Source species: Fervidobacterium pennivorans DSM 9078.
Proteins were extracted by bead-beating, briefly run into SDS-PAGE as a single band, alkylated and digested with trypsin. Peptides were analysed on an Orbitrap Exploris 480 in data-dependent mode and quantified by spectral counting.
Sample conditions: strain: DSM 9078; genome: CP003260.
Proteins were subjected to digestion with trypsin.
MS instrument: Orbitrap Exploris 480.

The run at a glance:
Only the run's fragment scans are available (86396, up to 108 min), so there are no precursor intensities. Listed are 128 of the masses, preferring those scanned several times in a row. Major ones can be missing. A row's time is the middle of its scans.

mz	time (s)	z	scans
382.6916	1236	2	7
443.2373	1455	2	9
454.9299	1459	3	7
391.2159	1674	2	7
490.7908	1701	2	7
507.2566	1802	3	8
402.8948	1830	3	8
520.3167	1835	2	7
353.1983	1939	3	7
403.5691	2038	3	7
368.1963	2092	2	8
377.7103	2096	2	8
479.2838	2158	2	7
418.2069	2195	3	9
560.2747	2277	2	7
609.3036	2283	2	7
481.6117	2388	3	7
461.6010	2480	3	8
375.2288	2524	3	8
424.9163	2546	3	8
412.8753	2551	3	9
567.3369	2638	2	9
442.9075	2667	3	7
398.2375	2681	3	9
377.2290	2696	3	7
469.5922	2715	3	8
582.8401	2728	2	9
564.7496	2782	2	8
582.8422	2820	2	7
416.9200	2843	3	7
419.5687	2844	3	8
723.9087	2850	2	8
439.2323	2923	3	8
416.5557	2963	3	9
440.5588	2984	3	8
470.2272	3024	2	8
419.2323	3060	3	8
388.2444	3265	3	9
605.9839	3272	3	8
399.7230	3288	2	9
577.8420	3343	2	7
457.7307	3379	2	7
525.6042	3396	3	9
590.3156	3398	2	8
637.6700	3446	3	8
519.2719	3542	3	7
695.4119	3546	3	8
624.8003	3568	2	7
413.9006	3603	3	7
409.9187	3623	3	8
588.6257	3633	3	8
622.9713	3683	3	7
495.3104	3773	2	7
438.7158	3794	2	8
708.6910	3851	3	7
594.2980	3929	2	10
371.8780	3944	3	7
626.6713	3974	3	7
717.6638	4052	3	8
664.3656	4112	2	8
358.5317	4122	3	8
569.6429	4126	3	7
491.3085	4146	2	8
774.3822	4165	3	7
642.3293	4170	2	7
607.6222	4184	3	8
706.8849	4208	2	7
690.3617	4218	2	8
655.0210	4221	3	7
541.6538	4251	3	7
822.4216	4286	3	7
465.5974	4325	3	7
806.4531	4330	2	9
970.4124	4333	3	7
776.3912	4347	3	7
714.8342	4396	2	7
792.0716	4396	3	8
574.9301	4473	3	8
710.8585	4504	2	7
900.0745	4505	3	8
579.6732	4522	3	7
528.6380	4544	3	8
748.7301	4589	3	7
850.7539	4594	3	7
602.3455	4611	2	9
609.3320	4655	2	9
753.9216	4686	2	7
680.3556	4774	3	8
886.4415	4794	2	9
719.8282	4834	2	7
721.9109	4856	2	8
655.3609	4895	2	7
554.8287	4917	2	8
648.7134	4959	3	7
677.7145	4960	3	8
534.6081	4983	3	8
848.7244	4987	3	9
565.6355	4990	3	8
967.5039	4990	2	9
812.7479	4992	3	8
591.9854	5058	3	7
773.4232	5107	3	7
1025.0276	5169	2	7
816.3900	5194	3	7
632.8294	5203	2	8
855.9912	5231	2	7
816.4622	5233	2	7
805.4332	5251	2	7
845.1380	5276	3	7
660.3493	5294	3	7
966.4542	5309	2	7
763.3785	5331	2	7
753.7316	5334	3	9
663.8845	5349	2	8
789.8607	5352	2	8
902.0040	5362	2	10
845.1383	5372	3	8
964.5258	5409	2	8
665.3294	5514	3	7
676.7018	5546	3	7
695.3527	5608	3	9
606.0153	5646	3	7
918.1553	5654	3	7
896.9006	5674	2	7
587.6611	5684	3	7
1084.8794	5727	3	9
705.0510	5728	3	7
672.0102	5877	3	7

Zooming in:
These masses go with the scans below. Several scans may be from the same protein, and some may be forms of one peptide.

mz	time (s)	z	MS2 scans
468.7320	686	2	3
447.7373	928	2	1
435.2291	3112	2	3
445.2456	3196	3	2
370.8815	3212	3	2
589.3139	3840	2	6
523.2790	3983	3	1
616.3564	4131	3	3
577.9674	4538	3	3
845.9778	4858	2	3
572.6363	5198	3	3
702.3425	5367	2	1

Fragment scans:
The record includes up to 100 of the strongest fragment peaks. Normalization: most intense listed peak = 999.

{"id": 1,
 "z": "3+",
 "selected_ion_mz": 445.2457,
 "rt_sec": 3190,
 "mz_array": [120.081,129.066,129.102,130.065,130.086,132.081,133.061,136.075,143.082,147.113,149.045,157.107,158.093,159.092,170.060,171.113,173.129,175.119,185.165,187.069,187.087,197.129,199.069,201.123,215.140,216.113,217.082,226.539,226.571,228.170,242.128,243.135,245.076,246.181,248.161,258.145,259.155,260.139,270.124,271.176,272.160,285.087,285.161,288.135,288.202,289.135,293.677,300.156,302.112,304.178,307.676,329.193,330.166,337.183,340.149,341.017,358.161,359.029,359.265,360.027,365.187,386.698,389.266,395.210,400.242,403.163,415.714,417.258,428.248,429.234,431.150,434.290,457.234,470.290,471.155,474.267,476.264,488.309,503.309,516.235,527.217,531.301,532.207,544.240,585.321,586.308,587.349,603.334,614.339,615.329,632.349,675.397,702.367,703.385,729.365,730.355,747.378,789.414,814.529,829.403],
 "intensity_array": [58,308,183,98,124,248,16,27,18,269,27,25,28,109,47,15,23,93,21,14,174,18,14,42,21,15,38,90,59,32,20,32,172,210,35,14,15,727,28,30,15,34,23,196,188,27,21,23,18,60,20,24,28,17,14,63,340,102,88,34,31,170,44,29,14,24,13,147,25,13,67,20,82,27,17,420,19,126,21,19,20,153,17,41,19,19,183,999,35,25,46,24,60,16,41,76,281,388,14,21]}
Candidates, best first: {"RFLNTDIGEIR": "99%"}
From: UDP-glucose 4-epimerase (Ferpe_0104, H9U9S3)
Marked peaks: 474.27 y4, 747.38 b6, 288.20 y2, 587.35 y5, 531.30 b4, 417.26 b3, 175.12 y1, 457.23 y4-NH3, 730.36 b6-NH3, 304.18 b2, 702.37 y6, 120.08 imm(F), 632.35 b5, 389.27 a3, 729.37 b6-H2O, 614.34 b5-H2O, 365.19 b6-H2O++, 271.18 y2-NH3, 330.17 internal TDI, 158.09 y1-NH3, 615.33 b5-NH3, 157.11 y1-H2O, 300.16 internal IGE, 503.31 a4, 307.68 b5-H2O++
Apparently also in the isolation window: TWDELVK, charge 2, m/z 445.73; its peaks: 147.11 y1, 246.18 y2, 288.14 b2, 359.27 y3, 403.16 b3, 488.31 y4, 603.33 y5, 789.41 y6

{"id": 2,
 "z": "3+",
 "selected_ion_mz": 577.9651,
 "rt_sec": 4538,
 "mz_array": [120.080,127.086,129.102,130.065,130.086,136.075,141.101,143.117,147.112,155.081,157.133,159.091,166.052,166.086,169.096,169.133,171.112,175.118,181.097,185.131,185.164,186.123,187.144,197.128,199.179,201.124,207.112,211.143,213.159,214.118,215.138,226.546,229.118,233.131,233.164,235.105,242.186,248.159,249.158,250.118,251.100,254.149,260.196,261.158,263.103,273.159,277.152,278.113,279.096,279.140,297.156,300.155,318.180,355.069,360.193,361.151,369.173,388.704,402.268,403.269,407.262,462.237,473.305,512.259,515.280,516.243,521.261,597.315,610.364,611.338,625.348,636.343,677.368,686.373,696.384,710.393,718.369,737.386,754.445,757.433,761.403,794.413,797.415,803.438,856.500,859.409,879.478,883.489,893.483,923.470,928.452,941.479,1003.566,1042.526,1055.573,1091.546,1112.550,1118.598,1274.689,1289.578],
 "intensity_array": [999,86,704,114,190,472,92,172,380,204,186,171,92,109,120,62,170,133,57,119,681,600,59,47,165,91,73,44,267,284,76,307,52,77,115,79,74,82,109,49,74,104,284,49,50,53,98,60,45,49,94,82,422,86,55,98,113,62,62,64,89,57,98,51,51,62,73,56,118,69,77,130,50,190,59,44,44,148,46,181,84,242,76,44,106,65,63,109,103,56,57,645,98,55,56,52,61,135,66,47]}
Candidates, best first: {"NVM(+15.99)PGVDFVFHAAALK": "99%"}
From: UDP-glucose 4-epimerase (Ferpe_0104, H9U9S3)
Marked peaks: 120.08 imm(F), 129.10 y1-H2O, 186.12 a2, 147.11 y1, 260.20 y2, 214.12 b2, 130.09 y1-NH3, 686.37 y13++, 757.43 y7, 1118.60 y10, 610.36 y6, 369.17 internal PGVD, 856.50 y8, 254.15 internal PGV, 1003.57 y9, 473.31 y5, 361.15 b3, 297.16 b3-CH4SO, 242.19 y2-H2O, 1274.69 y12, 402.27 y4, 516.24 internal PGVDF, 677.37 y13-H2O++

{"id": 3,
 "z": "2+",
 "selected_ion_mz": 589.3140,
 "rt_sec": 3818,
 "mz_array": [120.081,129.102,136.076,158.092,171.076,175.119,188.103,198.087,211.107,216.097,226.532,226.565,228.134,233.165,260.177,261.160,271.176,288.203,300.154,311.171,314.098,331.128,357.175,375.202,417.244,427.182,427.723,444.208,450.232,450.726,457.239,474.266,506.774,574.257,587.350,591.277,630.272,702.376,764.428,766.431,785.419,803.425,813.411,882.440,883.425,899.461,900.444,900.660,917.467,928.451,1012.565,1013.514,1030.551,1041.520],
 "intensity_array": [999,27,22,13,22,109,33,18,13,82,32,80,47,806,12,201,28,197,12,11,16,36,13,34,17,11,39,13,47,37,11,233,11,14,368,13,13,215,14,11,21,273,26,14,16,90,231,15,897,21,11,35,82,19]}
Relative to scan 1, this peptide measures about 156.10 Da lighter. Recurring here: that scan's y1, y2, y4, y5 and y6. Moved by the same mass: that scan's b3 to 261.16 (b2 here), b4 to 375.20 (b3 here), b6 to 591.28 (b5 here).
Candidates, best first: {"FLNTDIGEIR": "99%"}
From: UDP-glucose 4-epimerase (Ferpe_0104, H9U9S3)
Marked peaks: 120.08 imm(F), 917.47 y8, 233.17 a2, 587.35 y5, 803.43 y7, 474.27 y4, 900.44 y8-NH3, 702.38 y6, 261.16 b2, 288.20 y2, 175.12 y1, 899.46 y8-H2O, 1030.55 y9, 216.10 internal NT, 450.23 y8-H2O++, 228.13 internal LN, 450.73 y8-NH3++, 375.20 b3, 188.10 internal NT-CO, 271.18 y2-NH3, 785.42 y7-H2O, 198.09 internal NT-H2O, 417.24 y3, 158.09 y1-NH3, 591.28 b5, 444.21 internal LNTD, 300.15 internal IGE, 506.77 y9-H2O++, 457.24 y4-NH3

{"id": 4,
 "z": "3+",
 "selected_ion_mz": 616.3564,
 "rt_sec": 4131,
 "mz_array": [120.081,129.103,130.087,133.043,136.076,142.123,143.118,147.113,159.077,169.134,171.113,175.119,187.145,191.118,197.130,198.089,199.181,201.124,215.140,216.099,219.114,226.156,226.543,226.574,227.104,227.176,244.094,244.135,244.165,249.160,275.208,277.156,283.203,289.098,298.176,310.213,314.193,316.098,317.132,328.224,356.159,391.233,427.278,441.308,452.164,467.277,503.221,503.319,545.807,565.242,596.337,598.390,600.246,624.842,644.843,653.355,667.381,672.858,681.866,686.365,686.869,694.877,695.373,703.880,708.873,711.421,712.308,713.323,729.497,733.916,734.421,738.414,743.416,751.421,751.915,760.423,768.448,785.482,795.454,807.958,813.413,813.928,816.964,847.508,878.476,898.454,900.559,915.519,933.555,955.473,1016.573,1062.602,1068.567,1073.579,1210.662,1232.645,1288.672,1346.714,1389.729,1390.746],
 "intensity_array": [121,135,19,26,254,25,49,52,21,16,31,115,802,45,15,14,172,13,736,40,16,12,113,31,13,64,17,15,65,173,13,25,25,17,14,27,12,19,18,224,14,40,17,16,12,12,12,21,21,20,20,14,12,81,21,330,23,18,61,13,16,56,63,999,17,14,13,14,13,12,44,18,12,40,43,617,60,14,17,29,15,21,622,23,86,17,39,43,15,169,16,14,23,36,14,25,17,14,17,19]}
Candidates, best first: {"TLLITGGTGTFGNAVLRR": "99%"}
From: UDP-glucose 4-epimerase (Ferpe_0104, H9U9S3)
Marked peaks: 703.88 y14++, 187.15 a2, 215.14 b2, 816.96 y16++, 760.42 y15++, 653.36 y13++, 328.22 b3, 199.18 internal LL-CO, 120.08 imm(F), 175.12 y1, 624.84 y12++, 227.18 internal LL, 695.37 y14-NH3++, 768.45 y7-NH3, 694.88 y14-H2O++, 143.12 internal AV-CO, 915.52 b10, 751.92 y15-NH3++, 216.10 internal TGG, 751.42 y15-H2O++, 1073.58 y10-NH3, 171.11 internal AV, 807.96 y16-H2O++, 310.21 b3-H2O, 644.84 y13-NH3++, 159.08 internal TG, 545.81 y10++, 596.34 y11++, 1389.73 y14-NH3, 427.28 y3-NH3, 1288.67 y13-NH3, 1016.57 y9-NH3, 441.31 b4, 197.13 b2-H2O, 785.48 y7, 198.09 internal TGG-H2O, 711.42 y6-NH3, 314.19 y2-NH3

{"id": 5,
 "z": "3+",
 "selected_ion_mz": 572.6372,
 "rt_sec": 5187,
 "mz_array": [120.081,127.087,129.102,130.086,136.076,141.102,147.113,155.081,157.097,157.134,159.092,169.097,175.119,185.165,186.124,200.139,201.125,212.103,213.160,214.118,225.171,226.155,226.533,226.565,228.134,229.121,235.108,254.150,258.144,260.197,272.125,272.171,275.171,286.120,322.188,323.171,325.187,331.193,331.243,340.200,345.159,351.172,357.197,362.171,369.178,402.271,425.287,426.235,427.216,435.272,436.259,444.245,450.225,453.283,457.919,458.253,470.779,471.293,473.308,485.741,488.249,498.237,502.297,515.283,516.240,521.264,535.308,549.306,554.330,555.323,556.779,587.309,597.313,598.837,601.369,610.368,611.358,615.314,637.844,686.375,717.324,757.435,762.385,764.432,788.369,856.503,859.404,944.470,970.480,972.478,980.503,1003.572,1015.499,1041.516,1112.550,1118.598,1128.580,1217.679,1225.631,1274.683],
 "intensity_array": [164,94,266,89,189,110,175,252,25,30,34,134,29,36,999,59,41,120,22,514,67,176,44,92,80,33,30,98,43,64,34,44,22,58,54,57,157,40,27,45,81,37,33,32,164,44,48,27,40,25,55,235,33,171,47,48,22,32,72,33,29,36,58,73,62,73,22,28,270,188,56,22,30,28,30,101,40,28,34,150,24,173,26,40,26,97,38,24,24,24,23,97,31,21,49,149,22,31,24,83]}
Compared with scan 2, this peptide measures about 15.98 Da lighter. The peaks in common include that scan's y5, y6, y7, y8, y9, y10, y12 and y13++. Moved by the same mass: scan 2's b3 to 345.16.
Candidates, best first: {"NVMPGVDFVFHAAALK": "99%"}
From: UDP-glucose 4-epimerase (Ferpe_0104, H9U9S3)
Marked peaks: 186.12 a2, 214.12 b2, 129.10 y1-H2O, 147.11 y1, 757.44 y7, 369.18 internal PGVD, 120.08 imm(F), 686.38 y13++, 1118.60 y10, 610.37 y6, 254.15 internal PGV, 1003.57 y9, 856.50 y8, 130.09 y1-NH3, 1274.68 y12, 345.16 b3, 473.31 y5, 260.20 y2, 286.12 internal MPG, 458.25 y13+++ isotope, 457.92 y13+++, 402.27 y4, 272.13 internal GVD, 637.84 y12++, 362.17 internal VDF, 615.31 internal PGVDFV

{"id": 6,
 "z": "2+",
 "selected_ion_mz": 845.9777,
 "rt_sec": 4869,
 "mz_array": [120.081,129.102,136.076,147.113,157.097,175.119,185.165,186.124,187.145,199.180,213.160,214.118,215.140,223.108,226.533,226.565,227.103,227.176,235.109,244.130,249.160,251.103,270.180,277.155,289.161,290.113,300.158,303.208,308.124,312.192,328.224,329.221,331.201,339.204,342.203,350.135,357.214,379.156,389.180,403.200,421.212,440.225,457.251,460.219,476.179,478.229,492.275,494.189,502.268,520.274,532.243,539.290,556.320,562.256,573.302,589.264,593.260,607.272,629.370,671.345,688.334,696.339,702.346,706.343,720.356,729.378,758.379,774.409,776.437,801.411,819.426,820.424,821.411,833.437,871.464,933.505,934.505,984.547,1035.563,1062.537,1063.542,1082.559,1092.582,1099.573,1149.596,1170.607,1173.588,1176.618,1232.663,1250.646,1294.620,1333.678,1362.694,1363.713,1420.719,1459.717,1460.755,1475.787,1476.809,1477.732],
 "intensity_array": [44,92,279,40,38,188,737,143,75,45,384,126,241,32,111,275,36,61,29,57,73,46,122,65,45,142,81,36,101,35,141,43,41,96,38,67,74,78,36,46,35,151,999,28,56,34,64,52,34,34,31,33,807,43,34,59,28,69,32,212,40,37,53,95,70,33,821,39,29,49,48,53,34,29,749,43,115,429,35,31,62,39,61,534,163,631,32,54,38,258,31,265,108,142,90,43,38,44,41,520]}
Against scan 4, the neutral mass is about 156.11 Da lighter. Shared peaks include scan 4's b2, b3 and y1. Shifted by that mass: scan 4's y7 to 629.37 (y6 here).
Candidates, best first: {"TLLITGGTGTFGNAVLR": "90%"}
From: UDP-glucose 4-epimerase (Ferpe_0104, H9U9S3)
Marked peaks: 1250.65 y13, 215.14 b2, 175.12 y1, 1149.60 y12, 1363.71 y14, 328.22 b3, 934.51 y9, 187.15 a2, 1092.58 y11, 120.08 imm(F), 1476.81 y15, 1035.56 y10, 629.37 y6, 776.44 y7

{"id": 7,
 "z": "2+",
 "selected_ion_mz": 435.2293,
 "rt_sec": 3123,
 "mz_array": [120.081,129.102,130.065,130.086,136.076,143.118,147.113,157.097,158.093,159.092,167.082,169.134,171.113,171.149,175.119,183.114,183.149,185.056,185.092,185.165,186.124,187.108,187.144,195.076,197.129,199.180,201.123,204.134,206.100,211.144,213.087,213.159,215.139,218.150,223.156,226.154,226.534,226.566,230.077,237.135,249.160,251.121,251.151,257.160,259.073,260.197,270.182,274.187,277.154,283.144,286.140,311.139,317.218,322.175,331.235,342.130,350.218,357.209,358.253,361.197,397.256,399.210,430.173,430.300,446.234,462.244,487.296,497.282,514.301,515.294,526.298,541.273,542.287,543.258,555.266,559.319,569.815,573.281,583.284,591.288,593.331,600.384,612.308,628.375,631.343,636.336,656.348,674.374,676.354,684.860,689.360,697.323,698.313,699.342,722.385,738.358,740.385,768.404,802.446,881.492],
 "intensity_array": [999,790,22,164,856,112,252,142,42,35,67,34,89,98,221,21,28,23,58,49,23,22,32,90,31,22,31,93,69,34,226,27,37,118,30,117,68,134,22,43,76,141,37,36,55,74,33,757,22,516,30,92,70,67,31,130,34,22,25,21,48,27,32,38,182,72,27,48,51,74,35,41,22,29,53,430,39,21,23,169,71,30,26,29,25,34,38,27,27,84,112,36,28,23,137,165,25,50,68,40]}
Candidates, best first: {"FYIGDVR": "98%"}
From: UDP-glucose 4-epimerase (Ferpe_0104, H9U9S3)
Marked peaks: 120.08 imm(F), 136.08 imm(Y), 274.19 y2, 283.14 a2, 559.32 y5, 175.12 y1, 446.23 y4, 722.39 y6, 143.12 internal IG-CO, 311.14 b2, 171.11 internal IG, 249.16 internal YI-CO, 158.09 y1-NH3, 257.16 y2-NH3, 286.14 internal IGD, 277.15 internal YI

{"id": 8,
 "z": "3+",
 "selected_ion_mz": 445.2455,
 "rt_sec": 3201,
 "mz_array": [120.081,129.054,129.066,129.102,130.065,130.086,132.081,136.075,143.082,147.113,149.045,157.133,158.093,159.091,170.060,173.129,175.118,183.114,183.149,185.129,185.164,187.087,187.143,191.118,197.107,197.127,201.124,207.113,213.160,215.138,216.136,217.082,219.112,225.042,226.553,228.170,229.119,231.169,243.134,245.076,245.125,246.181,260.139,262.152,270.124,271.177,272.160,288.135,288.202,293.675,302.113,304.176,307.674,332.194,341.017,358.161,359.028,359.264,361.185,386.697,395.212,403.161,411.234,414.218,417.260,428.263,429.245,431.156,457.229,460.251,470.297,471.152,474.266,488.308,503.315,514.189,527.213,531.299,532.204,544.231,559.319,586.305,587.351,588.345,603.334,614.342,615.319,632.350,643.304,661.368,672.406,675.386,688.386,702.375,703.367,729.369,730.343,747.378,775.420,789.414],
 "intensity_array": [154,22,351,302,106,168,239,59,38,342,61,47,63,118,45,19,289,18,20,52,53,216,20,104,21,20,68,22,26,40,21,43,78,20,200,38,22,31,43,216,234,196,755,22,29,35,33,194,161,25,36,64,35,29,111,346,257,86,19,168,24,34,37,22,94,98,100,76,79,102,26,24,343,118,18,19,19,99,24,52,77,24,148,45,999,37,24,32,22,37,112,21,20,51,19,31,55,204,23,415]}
Same precursor as scan 1 and at about the same time. Recurring here: scan 1's b4, b5, b6, y1, y2, y4, y5 and y6.
Candidates, best first: {"RFLNTDIGEIR": "99%"}
From: UDP-glucose 4-epimerase (Ferpe_0104, H9U9S3)
Marked peaks: 474.27 y4, 175.12 y1, 747.38 b6, 288.20 y2, 120.08 imm(F), 587.35 y5, 531.30 b4, 417.26 b3, 304.18 b2, 158.09 y1-NH3, 730.34 b6-NH3, 702.38 y6, 614.34 b5-H2O, 271.18 y2-NH3, 307.67 b5-H2O++, 632.35 b5, 729.37 b6-H2O, 615.32 b5-NH3
Apparently also in the isolation window: TWDELVK, charge 2, m/z 445.73; its peaks: 147.11 y1, 246.18 y2, 288.14 b2, 359.26 y3, 403.16 b3, 488.31 y4, 532.20 b4, 603.33 y5, 789.41 y6

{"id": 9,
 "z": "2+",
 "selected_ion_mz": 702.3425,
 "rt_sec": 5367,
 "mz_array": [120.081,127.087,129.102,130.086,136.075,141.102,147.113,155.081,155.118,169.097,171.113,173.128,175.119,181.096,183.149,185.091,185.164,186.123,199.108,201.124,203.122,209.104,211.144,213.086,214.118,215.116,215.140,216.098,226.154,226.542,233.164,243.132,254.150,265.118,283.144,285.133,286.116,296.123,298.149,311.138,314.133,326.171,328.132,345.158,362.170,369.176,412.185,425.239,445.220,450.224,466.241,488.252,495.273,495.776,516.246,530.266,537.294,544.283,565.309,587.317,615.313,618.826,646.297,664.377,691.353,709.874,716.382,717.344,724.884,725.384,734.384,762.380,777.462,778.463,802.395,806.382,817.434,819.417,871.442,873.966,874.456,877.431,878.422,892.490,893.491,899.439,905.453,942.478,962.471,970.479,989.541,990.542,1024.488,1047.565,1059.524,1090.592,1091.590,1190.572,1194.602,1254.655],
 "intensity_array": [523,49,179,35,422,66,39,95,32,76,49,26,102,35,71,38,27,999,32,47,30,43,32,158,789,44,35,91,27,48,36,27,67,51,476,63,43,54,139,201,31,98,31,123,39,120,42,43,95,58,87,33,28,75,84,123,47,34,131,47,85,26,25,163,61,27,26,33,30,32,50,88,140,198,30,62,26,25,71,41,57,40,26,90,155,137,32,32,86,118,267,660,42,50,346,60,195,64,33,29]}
Against scan 5, the neutral mass is about 312.22 Da lighter. The peaks in common include that scan's b2 and b3. Moved by the same mass: that scan's y6 to 298.15 (y3 here), y7 to 445.22 (y4 here), y8 to 544.28 (y5 here), y9 to 691.35 (y6 here), y10 to 806.38 (y7 here).
Candidates, best first: {"NVMPGVDFVFHAA": "99%"}
From: UDP-glucose 4-epimerase (Ferpe_0104, H9U9S3)
Marked peaks: 186.12 a2, 214.12 b2, 120.08 imm(F), 1059.52 y10, 298.15 y3, 345.16 b3, 530.27 y10++, 369.18 internal PGVD, 445.22 y4, 962.47 y9, 615.31 internal PGVDFV, 516.25 internal PGVDF, 254.15 internal PGV, 1190.57 y11, 806.38 y7, 691.35 y6, 362.17 internal VDF, 544.28 y5, 905.45 y8, 328.13 b3-NH3

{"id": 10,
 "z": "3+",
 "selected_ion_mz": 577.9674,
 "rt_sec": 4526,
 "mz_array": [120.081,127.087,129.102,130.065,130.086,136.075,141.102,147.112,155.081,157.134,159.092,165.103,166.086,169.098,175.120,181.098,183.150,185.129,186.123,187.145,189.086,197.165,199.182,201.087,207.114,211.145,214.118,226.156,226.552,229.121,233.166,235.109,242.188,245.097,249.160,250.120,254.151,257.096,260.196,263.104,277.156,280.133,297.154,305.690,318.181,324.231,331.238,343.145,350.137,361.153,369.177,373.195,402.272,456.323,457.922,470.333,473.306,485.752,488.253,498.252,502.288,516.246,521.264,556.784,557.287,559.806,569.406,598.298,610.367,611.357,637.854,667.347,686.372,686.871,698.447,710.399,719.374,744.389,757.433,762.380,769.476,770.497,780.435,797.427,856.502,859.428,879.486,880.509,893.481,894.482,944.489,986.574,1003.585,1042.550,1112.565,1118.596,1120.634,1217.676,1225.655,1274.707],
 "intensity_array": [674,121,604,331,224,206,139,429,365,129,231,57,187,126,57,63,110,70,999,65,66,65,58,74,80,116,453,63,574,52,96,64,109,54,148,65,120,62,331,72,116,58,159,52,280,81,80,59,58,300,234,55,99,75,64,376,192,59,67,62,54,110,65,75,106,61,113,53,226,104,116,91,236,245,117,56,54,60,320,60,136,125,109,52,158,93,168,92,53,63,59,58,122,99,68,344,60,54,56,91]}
Same precursor as scan 2 and at about the same time. Shared peaks include scan 2's y2, y4, y5, y6, y7, y8, y10 and y13++.
Candidates, best first: {"NVM(+15.99)PGVDFVFHAAALK": "99%"}
From: UDP-glucose 4-epimerase (Ferpe_0104, H9U9S3)
Marked peaks: 186.12 a2, 120.08 imm(F), 129.10 y1-H2O, 214.12 b2, 147.11 y1, 1118.60 y10, 260.20 y2, 757.43 y7, 361.15 b3, 686.87 y13++ isotope, 686.37 y13++, 369.18 internal PGVD, 610.37 y6, 130.09 y1-NH3, 473.31 y5, 297.15 b3-CH4SO, 856.50 y8, 254.15 internal PGV, 637.85 y12++, 516.25 internal PGVDF, 242.19 y2-H2O, 402.27 y4, 331.24 y3, 559.81 y10++, 343.15 b3-H2O, 1217.68 y11, 502.29 y9++, 305.69 y6++

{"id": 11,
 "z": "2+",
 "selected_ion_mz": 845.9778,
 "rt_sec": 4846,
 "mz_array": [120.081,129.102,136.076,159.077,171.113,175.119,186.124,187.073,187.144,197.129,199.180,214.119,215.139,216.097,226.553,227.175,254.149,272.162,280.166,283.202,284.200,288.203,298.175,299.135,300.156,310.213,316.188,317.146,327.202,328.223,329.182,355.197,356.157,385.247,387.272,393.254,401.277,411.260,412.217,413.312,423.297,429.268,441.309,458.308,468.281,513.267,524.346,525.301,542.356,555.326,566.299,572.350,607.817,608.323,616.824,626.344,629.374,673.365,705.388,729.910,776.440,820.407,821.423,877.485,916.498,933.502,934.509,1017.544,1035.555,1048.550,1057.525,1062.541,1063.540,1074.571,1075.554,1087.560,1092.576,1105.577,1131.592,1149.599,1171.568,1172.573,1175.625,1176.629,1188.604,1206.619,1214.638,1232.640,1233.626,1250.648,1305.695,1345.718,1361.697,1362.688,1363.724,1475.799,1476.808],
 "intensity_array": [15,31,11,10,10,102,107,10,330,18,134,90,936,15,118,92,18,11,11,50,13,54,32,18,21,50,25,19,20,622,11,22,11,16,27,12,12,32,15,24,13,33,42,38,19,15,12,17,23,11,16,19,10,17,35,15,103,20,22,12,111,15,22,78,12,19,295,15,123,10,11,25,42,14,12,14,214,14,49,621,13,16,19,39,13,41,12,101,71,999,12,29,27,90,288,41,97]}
The same precursor as scan 6 and at about the same time. Shared peaks include scan 6's y7, y9, y10, y11, y12, y13, y14 and y15.
Candidates, best first: {"TLLITGGTGTFGNAVLR": "99%"}
From: UDP-glucose 4-epimerase (Ferpe_0104, H9U9S3)
Marked peaks: 1250.65 y13, 215.14 b2, 328.22 b3, 1149.60 y12, 187.14 a2, 934.51 y9, 1363.72 y14, 1092.58 y11, 199.18 internal LL-CO, 1035.56 y10, 776.44 y7, 629.37 y6, 175.12 y1, 1232.64 y13-H2O, 1476.81 y15, 227.18 internal LL, 877.49 y8, 288.20 y2, 310.21 b3-H2O, 1131.59 y12-H2O, 441.31 b4, 458.31 y4, 616.82 y13-H2O++, 1345.72 y14-H2O, 387.27 y3, 413.31 a4, 542.36 b5, 673.37 y14-H2O++, 317.15 internal TGGT, 572.35 y5, 197.13 b2-H2O, 254.15 internal ITG-H2O, 566.30 y12-H2O++, 385.25 internal LITG, 216.10 internal TGG, 1017.54 y10-H2O, 120.08 imm(F), 1074.57 y11-H2O, 423.30 b4-H2O, 916.50 y9-H2O, 729.91 y15-H2O++, 524.35 b5-H2O, 1075.55 y11-NH3, 272.16 internal ITG, 555.33 y5-NH3, 329.18 internal ITGG, 171.11 internal AV, 159.08 internal TG
Apparently also in the isolation window: NVIGELELDQTLTSR, charge 2, m/z 844.45; its peaks: 214.12 b2, 327.20 b3, 513.27 b5, 705.39 y6, 933.50 y8, 1062.54 y9, 1175.63 y10, 1361.70 y12

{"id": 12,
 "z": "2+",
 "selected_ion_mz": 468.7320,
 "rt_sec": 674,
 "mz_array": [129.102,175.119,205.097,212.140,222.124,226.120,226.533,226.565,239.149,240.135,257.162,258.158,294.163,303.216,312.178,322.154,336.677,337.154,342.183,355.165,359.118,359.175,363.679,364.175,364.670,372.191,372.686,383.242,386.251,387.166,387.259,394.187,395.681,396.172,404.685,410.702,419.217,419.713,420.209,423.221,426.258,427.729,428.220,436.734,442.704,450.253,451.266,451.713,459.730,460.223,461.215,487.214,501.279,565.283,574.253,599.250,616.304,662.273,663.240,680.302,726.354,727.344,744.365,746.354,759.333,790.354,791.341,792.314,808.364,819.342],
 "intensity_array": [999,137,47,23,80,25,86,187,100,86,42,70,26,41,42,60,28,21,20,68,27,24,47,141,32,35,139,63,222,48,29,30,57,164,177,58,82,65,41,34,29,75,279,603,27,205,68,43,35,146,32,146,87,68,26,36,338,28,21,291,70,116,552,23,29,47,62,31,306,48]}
Candidates, best first: {"KQDDM(+15.99)RK": "99%"}
From: UDP-glucose 4-epimerase (Ferpe_0104, H9U9S3)
Marked peaks: 129.10 y1-H2O, 436.73 prec-CH4SO++, 744.37 y6-CH4SO, 616.30 y5-CH4SO, 808.36 y6, 680.30 y5, 386.25 y3-CH4SO, 450.25 y3, 404.69 y6++, 396.17 y6-NH3++, 487.21 b4, 460.22 prec-NH3++, 372.69 y6-CH4SO++, 239.15 b2-H2O, 501.28 y4-CH4SO, 240.14 b2-NH3, 726.35 b6-CH4SO, 565.28 y4, 355.17 b3-NH3, 791.34 y6-NH3, 395.68 b6++, 387.17 b6-NH3++, 790.35 b6, 257.16 b2, 303.22 y2, 459.73 prec-H2O++, 372.19 b3, 359.12 internal QDD

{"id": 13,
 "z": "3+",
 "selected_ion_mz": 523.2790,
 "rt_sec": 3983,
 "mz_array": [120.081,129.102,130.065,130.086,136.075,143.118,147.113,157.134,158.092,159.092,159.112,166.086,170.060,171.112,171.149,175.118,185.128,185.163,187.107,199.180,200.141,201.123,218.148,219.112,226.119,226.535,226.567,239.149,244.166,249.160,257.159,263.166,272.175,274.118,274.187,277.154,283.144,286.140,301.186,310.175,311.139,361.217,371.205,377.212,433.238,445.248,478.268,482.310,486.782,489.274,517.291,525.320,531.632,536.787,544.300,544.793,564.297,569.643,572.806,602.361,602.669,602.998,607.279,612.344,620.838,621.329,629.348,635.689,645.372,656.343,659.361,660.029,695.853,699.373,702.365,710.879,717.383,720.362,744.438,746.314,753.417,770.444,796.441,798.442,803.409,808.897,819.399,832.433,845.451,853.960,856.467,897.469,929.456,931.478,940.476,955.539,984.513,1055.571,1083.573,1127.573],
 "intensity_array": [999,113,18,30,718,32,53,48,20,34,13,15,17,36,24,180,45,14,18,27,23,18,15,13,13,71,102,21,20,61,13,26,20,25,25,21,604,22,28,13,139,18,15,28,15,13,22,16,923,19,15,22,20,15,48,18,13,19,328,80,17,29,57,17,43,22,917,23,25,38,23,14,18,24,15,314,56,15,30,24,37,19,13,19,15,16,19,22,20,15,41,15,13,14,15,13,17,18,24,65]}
Compared with scan 7, this peptide measures about 698.37 Da heavier. The peaks in common include that scan's b2, y1 and y2.
Candidates, best first: {"FYIGDVRDLQSVR": "99%"}
From: UDP-glucose 4-epimerase (Ferpe_0104, H9U9S3)
Marked peaks: 120.08 imm(F), 486.78 y8++, 629.35 y11++, 136.08 imm(Y), 283.14 a2, 572.81 y10++, 710.88 y12++, 175.12 y1, 311.14 b2, 602.36 y5, 1127.57 y10-NH3, 249.16 internal YI-CO, 717.38 y6, 544.30 y9++, 620.84 y11-NH3++, 856.47 y7-NH3, 171.11 internal IG, 143.12 internal IG-CO, 274.19 y2, 699.37 y6-H2O, 478.27 y8-NH3++, 286.14 internal IGD, 277.15 internal YI, 158.09 y1-NH3, 489.27 y4, 187.11 internal SV, 361.22 y3, 371.21 internal DVR, 702.37 y12-NH3++, 159.11 internal SV-CO, 257.16 y2-NH3, 564.30 y10-NH3++

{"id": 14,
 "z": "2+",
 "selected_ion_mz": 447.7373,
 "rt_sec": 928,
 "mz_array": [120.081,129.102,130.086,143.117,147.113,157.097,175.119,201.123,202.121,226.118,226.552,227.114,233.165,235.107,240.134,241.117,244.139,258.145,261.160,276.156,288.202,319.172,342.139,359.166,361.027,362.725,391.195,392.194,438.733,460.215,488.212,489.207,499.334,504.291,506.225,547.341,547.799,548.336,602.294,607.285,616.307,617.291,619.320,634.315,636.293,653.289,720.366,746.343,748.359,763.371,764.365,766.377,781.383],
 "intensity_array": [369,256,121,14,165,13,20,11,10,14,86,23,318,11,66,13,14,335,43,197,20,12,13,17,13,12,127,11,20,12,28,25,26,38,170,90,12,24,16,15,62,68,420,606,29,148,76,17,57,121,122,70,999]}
Candidates, best first: {"IFSRDEK": "70%", "anything else": "30%"}
From: UDP-glucose 4-epimerase (Ferpe_0104, H9U9S3), if the peptide is right
Marked peaks: 781.38 y6, 634.32 y5, 619.32 b5, 120.08 imm(F), 258.15 y2-H2O, 233.17 a2, 129.10 y1-H2O, 276.16 y2, 147.11 y1, 391.20 y6++, 130.09 y1-NH3, 763.37 y6-H2O, 720.37 a6, 617.29 y5-NH3, 616.31 y5-H2O, 748.36 b6, 261.16 b2, 504.29 b4, 488.21 internal SRDE, 438.73 prec-H2O++, 359.17 internal SRD, 602.29 b5-NH3, 244.14 b4-NH3++, 235.11 internal FS

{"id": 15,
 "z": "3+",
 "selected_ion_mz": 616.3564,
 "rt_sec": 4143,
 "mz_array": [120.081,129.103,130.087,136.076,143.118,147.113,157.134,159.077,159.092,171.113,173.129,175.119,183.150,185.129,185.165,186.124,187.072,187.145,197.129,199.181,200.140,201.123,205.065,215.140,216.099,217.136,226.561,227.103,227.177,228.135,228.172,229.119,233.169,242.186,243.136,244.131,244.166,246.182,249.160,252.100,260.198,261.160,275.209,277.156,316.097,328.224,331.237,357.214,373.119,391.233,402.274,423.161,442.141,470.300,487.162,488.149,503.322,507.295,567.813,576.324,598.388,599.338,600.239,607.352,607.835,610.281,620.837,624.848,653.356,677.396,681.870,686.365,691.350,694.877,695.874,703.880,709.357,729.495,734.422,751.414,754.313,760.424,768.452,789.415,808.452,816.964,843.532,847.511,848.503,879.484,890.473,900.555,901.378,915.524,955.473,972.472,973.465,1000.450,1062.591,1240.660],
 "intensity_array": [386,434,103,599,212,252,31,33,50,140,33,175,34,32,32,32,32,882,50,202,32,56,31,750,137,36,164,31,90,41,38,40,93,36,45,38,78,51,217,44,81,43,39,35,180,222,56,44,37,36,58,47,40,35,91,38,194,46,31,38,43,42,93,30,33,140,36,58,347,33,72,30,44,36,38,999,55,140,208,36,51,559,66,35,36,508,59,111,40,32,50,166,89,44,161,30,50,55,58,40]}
The same precursor as scan 4 and at about the same time. The peaks in common include that scan's b3, b10, y1, y12++, y13++, y14++, y15++ and y16++.
Candidates, best first: {"TLLITGGTGTFGNAVLRR": "90%"}
From: UDP-glucose 4-epimerase (Ferpe_0104, H9U9S3)
Marked peaks: 703.88 y14++, 187.15 a2, 215.14 b2, 760.42 y15++, 816.96 y16++, 120.08 imm(F), 653.36 y13++, 328.22 b3, 143.12 internal AV-CO, 199.18 internal LL-CO, 175.12 y1, 171.11 internal AV, 216.10 internal TGG, 227.18 internal LL, 768.45 y7-NH3, 1062.59 b11, 624.85 y12++, 197.13 b2-H2O, 915.52 b10, 751.41 y15-H2O++, 694.88 y14-H2O++, 808.45 y16-NH3++, 159.08 internal TG
Apparently also in the isolation window: EGM(+15.99)GNIITAALK, charge 2, m/z 617.33; its peaks: 147.11 y1, 187.07 b2, 260.20 y2, 331.24 y3, 402.27 y4, 503.32 y5, 843.53 y8, 900.56 y9

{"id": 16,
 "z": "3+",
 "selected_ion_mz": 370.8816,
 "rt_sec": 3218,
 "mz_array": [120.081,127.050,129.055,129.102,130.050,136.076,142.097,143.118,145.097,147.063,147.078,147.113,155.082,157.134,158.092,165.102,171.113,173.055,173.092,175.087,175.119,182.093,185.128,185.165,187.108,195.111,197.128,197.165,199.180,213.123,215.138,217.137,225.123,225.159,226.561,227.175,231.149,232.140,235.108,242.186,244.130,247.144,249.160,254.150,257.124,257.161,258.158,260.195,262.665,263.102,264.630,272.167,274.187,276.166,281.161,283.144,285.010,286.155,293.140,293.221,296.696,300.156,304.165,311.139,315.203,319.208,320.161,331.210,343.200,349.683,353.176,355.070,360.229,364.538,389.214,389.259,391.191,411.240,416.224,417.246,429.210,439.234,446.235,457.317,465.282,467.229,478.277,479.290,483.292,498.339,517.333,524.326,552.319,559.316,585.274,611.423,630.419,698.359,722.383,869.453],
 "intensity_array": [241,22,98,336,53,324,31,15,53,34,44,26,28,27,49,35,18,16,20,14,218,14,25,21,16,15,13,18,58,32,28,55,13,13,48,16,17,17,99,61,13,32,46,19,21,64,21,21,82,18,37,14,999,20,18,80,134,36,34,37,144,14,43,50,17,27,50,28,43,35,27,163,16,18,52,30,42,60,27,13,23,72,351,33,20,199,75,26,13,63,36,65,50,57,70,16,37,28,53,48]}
Relative to scan 7, this peptide measures about 241.18 Da heavier. The peaks in common include that scan's y1, y2, y4, y5 and y6. Moved by the same mass: scan 7's b2 to 552.32 (b4 here).
Candidates, best first: {"IKFYIGDVR": "99%"}
From: UDP-glucose 4-epimerase (Ferpe_0104, H9U9S3)
Marked peaks: 274.19 y2, 446.24 y4, 136.08 imm(Y), 120.08 imm(F), 175.12 y1, 283.14 internal FY-CO, 439.23 internal KFY, 524.33 a4, 257.16 y2-NH3, 242.19 b2, 559.32 y5, 722.38 y6, 389.21 y3, 552.32 b4, 311.14 internal FY, 158.09 y1-NH3, 869.45 y7, 389.26 b3, 429.21 y4-NH3, 171.11 internal IG, 173.06 internal GD, 195.11 y3++, 143.12 internal IG-CO, 225.16 b2-NH3

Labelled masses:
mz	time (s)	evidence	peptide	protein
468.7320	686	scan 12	KQDDM(+15.99)RK	UDP-glucose 4-epimerase (H9U9S3)
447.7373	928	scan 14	IFSRDEK (uncertain)	UDP-glucose 4-epimerase (H9U9S3), if the peptide is right
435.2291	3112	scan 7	FYIGDVR	UDP-glucose 4-epimerase (H9U9S3)
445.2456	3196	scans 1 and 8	RFLNTDIGEIR	UDP-glucose 4-epimerase (H9U9S3)
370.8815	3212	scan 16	IKFYIGDVR	UDP-glucose 4-epimerase (H9U9S3)
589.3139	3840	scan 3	FLNTDIGEIR	UDP-glucose 4-epimerase (H9U9S3)
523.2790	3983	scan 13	FYIGDVRDLQSVR	UDP-glucose 4-epimerase (H9U9S3)
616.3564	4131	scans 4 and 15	TLLITGGTGTFGNAVLRR	UDP-glucose 4-epimerase (H9U9S3)
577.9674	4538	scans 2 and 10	NVM(+15.99)PGVDFVFHAAALK	UDP-glucose 4-epimerase (H9U9S3)
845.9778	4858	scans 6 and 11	TLLITGGTGTFGNAVLR	UDP-glucose 4-epimerase (H9U9S3)
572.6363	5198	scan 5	NVMPGVDFVFHAAALK	UDP-glucose 4-epimerase (H9U9S3)
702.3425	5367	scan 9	NVMPGVDFVFHAA	UDP-glucose 4-epimerase (H9U9S3)

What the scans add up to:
- Scans 1, 2, 3, 4, 5, 6, 7, 8, 9, 10, 11, 12, 13, 15 and 16: 10 peptides of UDP-glucose 4-epimerase (Ferpe_0104, H9U9S3). These scans cover residues 8-35, 43-49 and 56-86 of its 353 residues. Scan 14 may belong here too.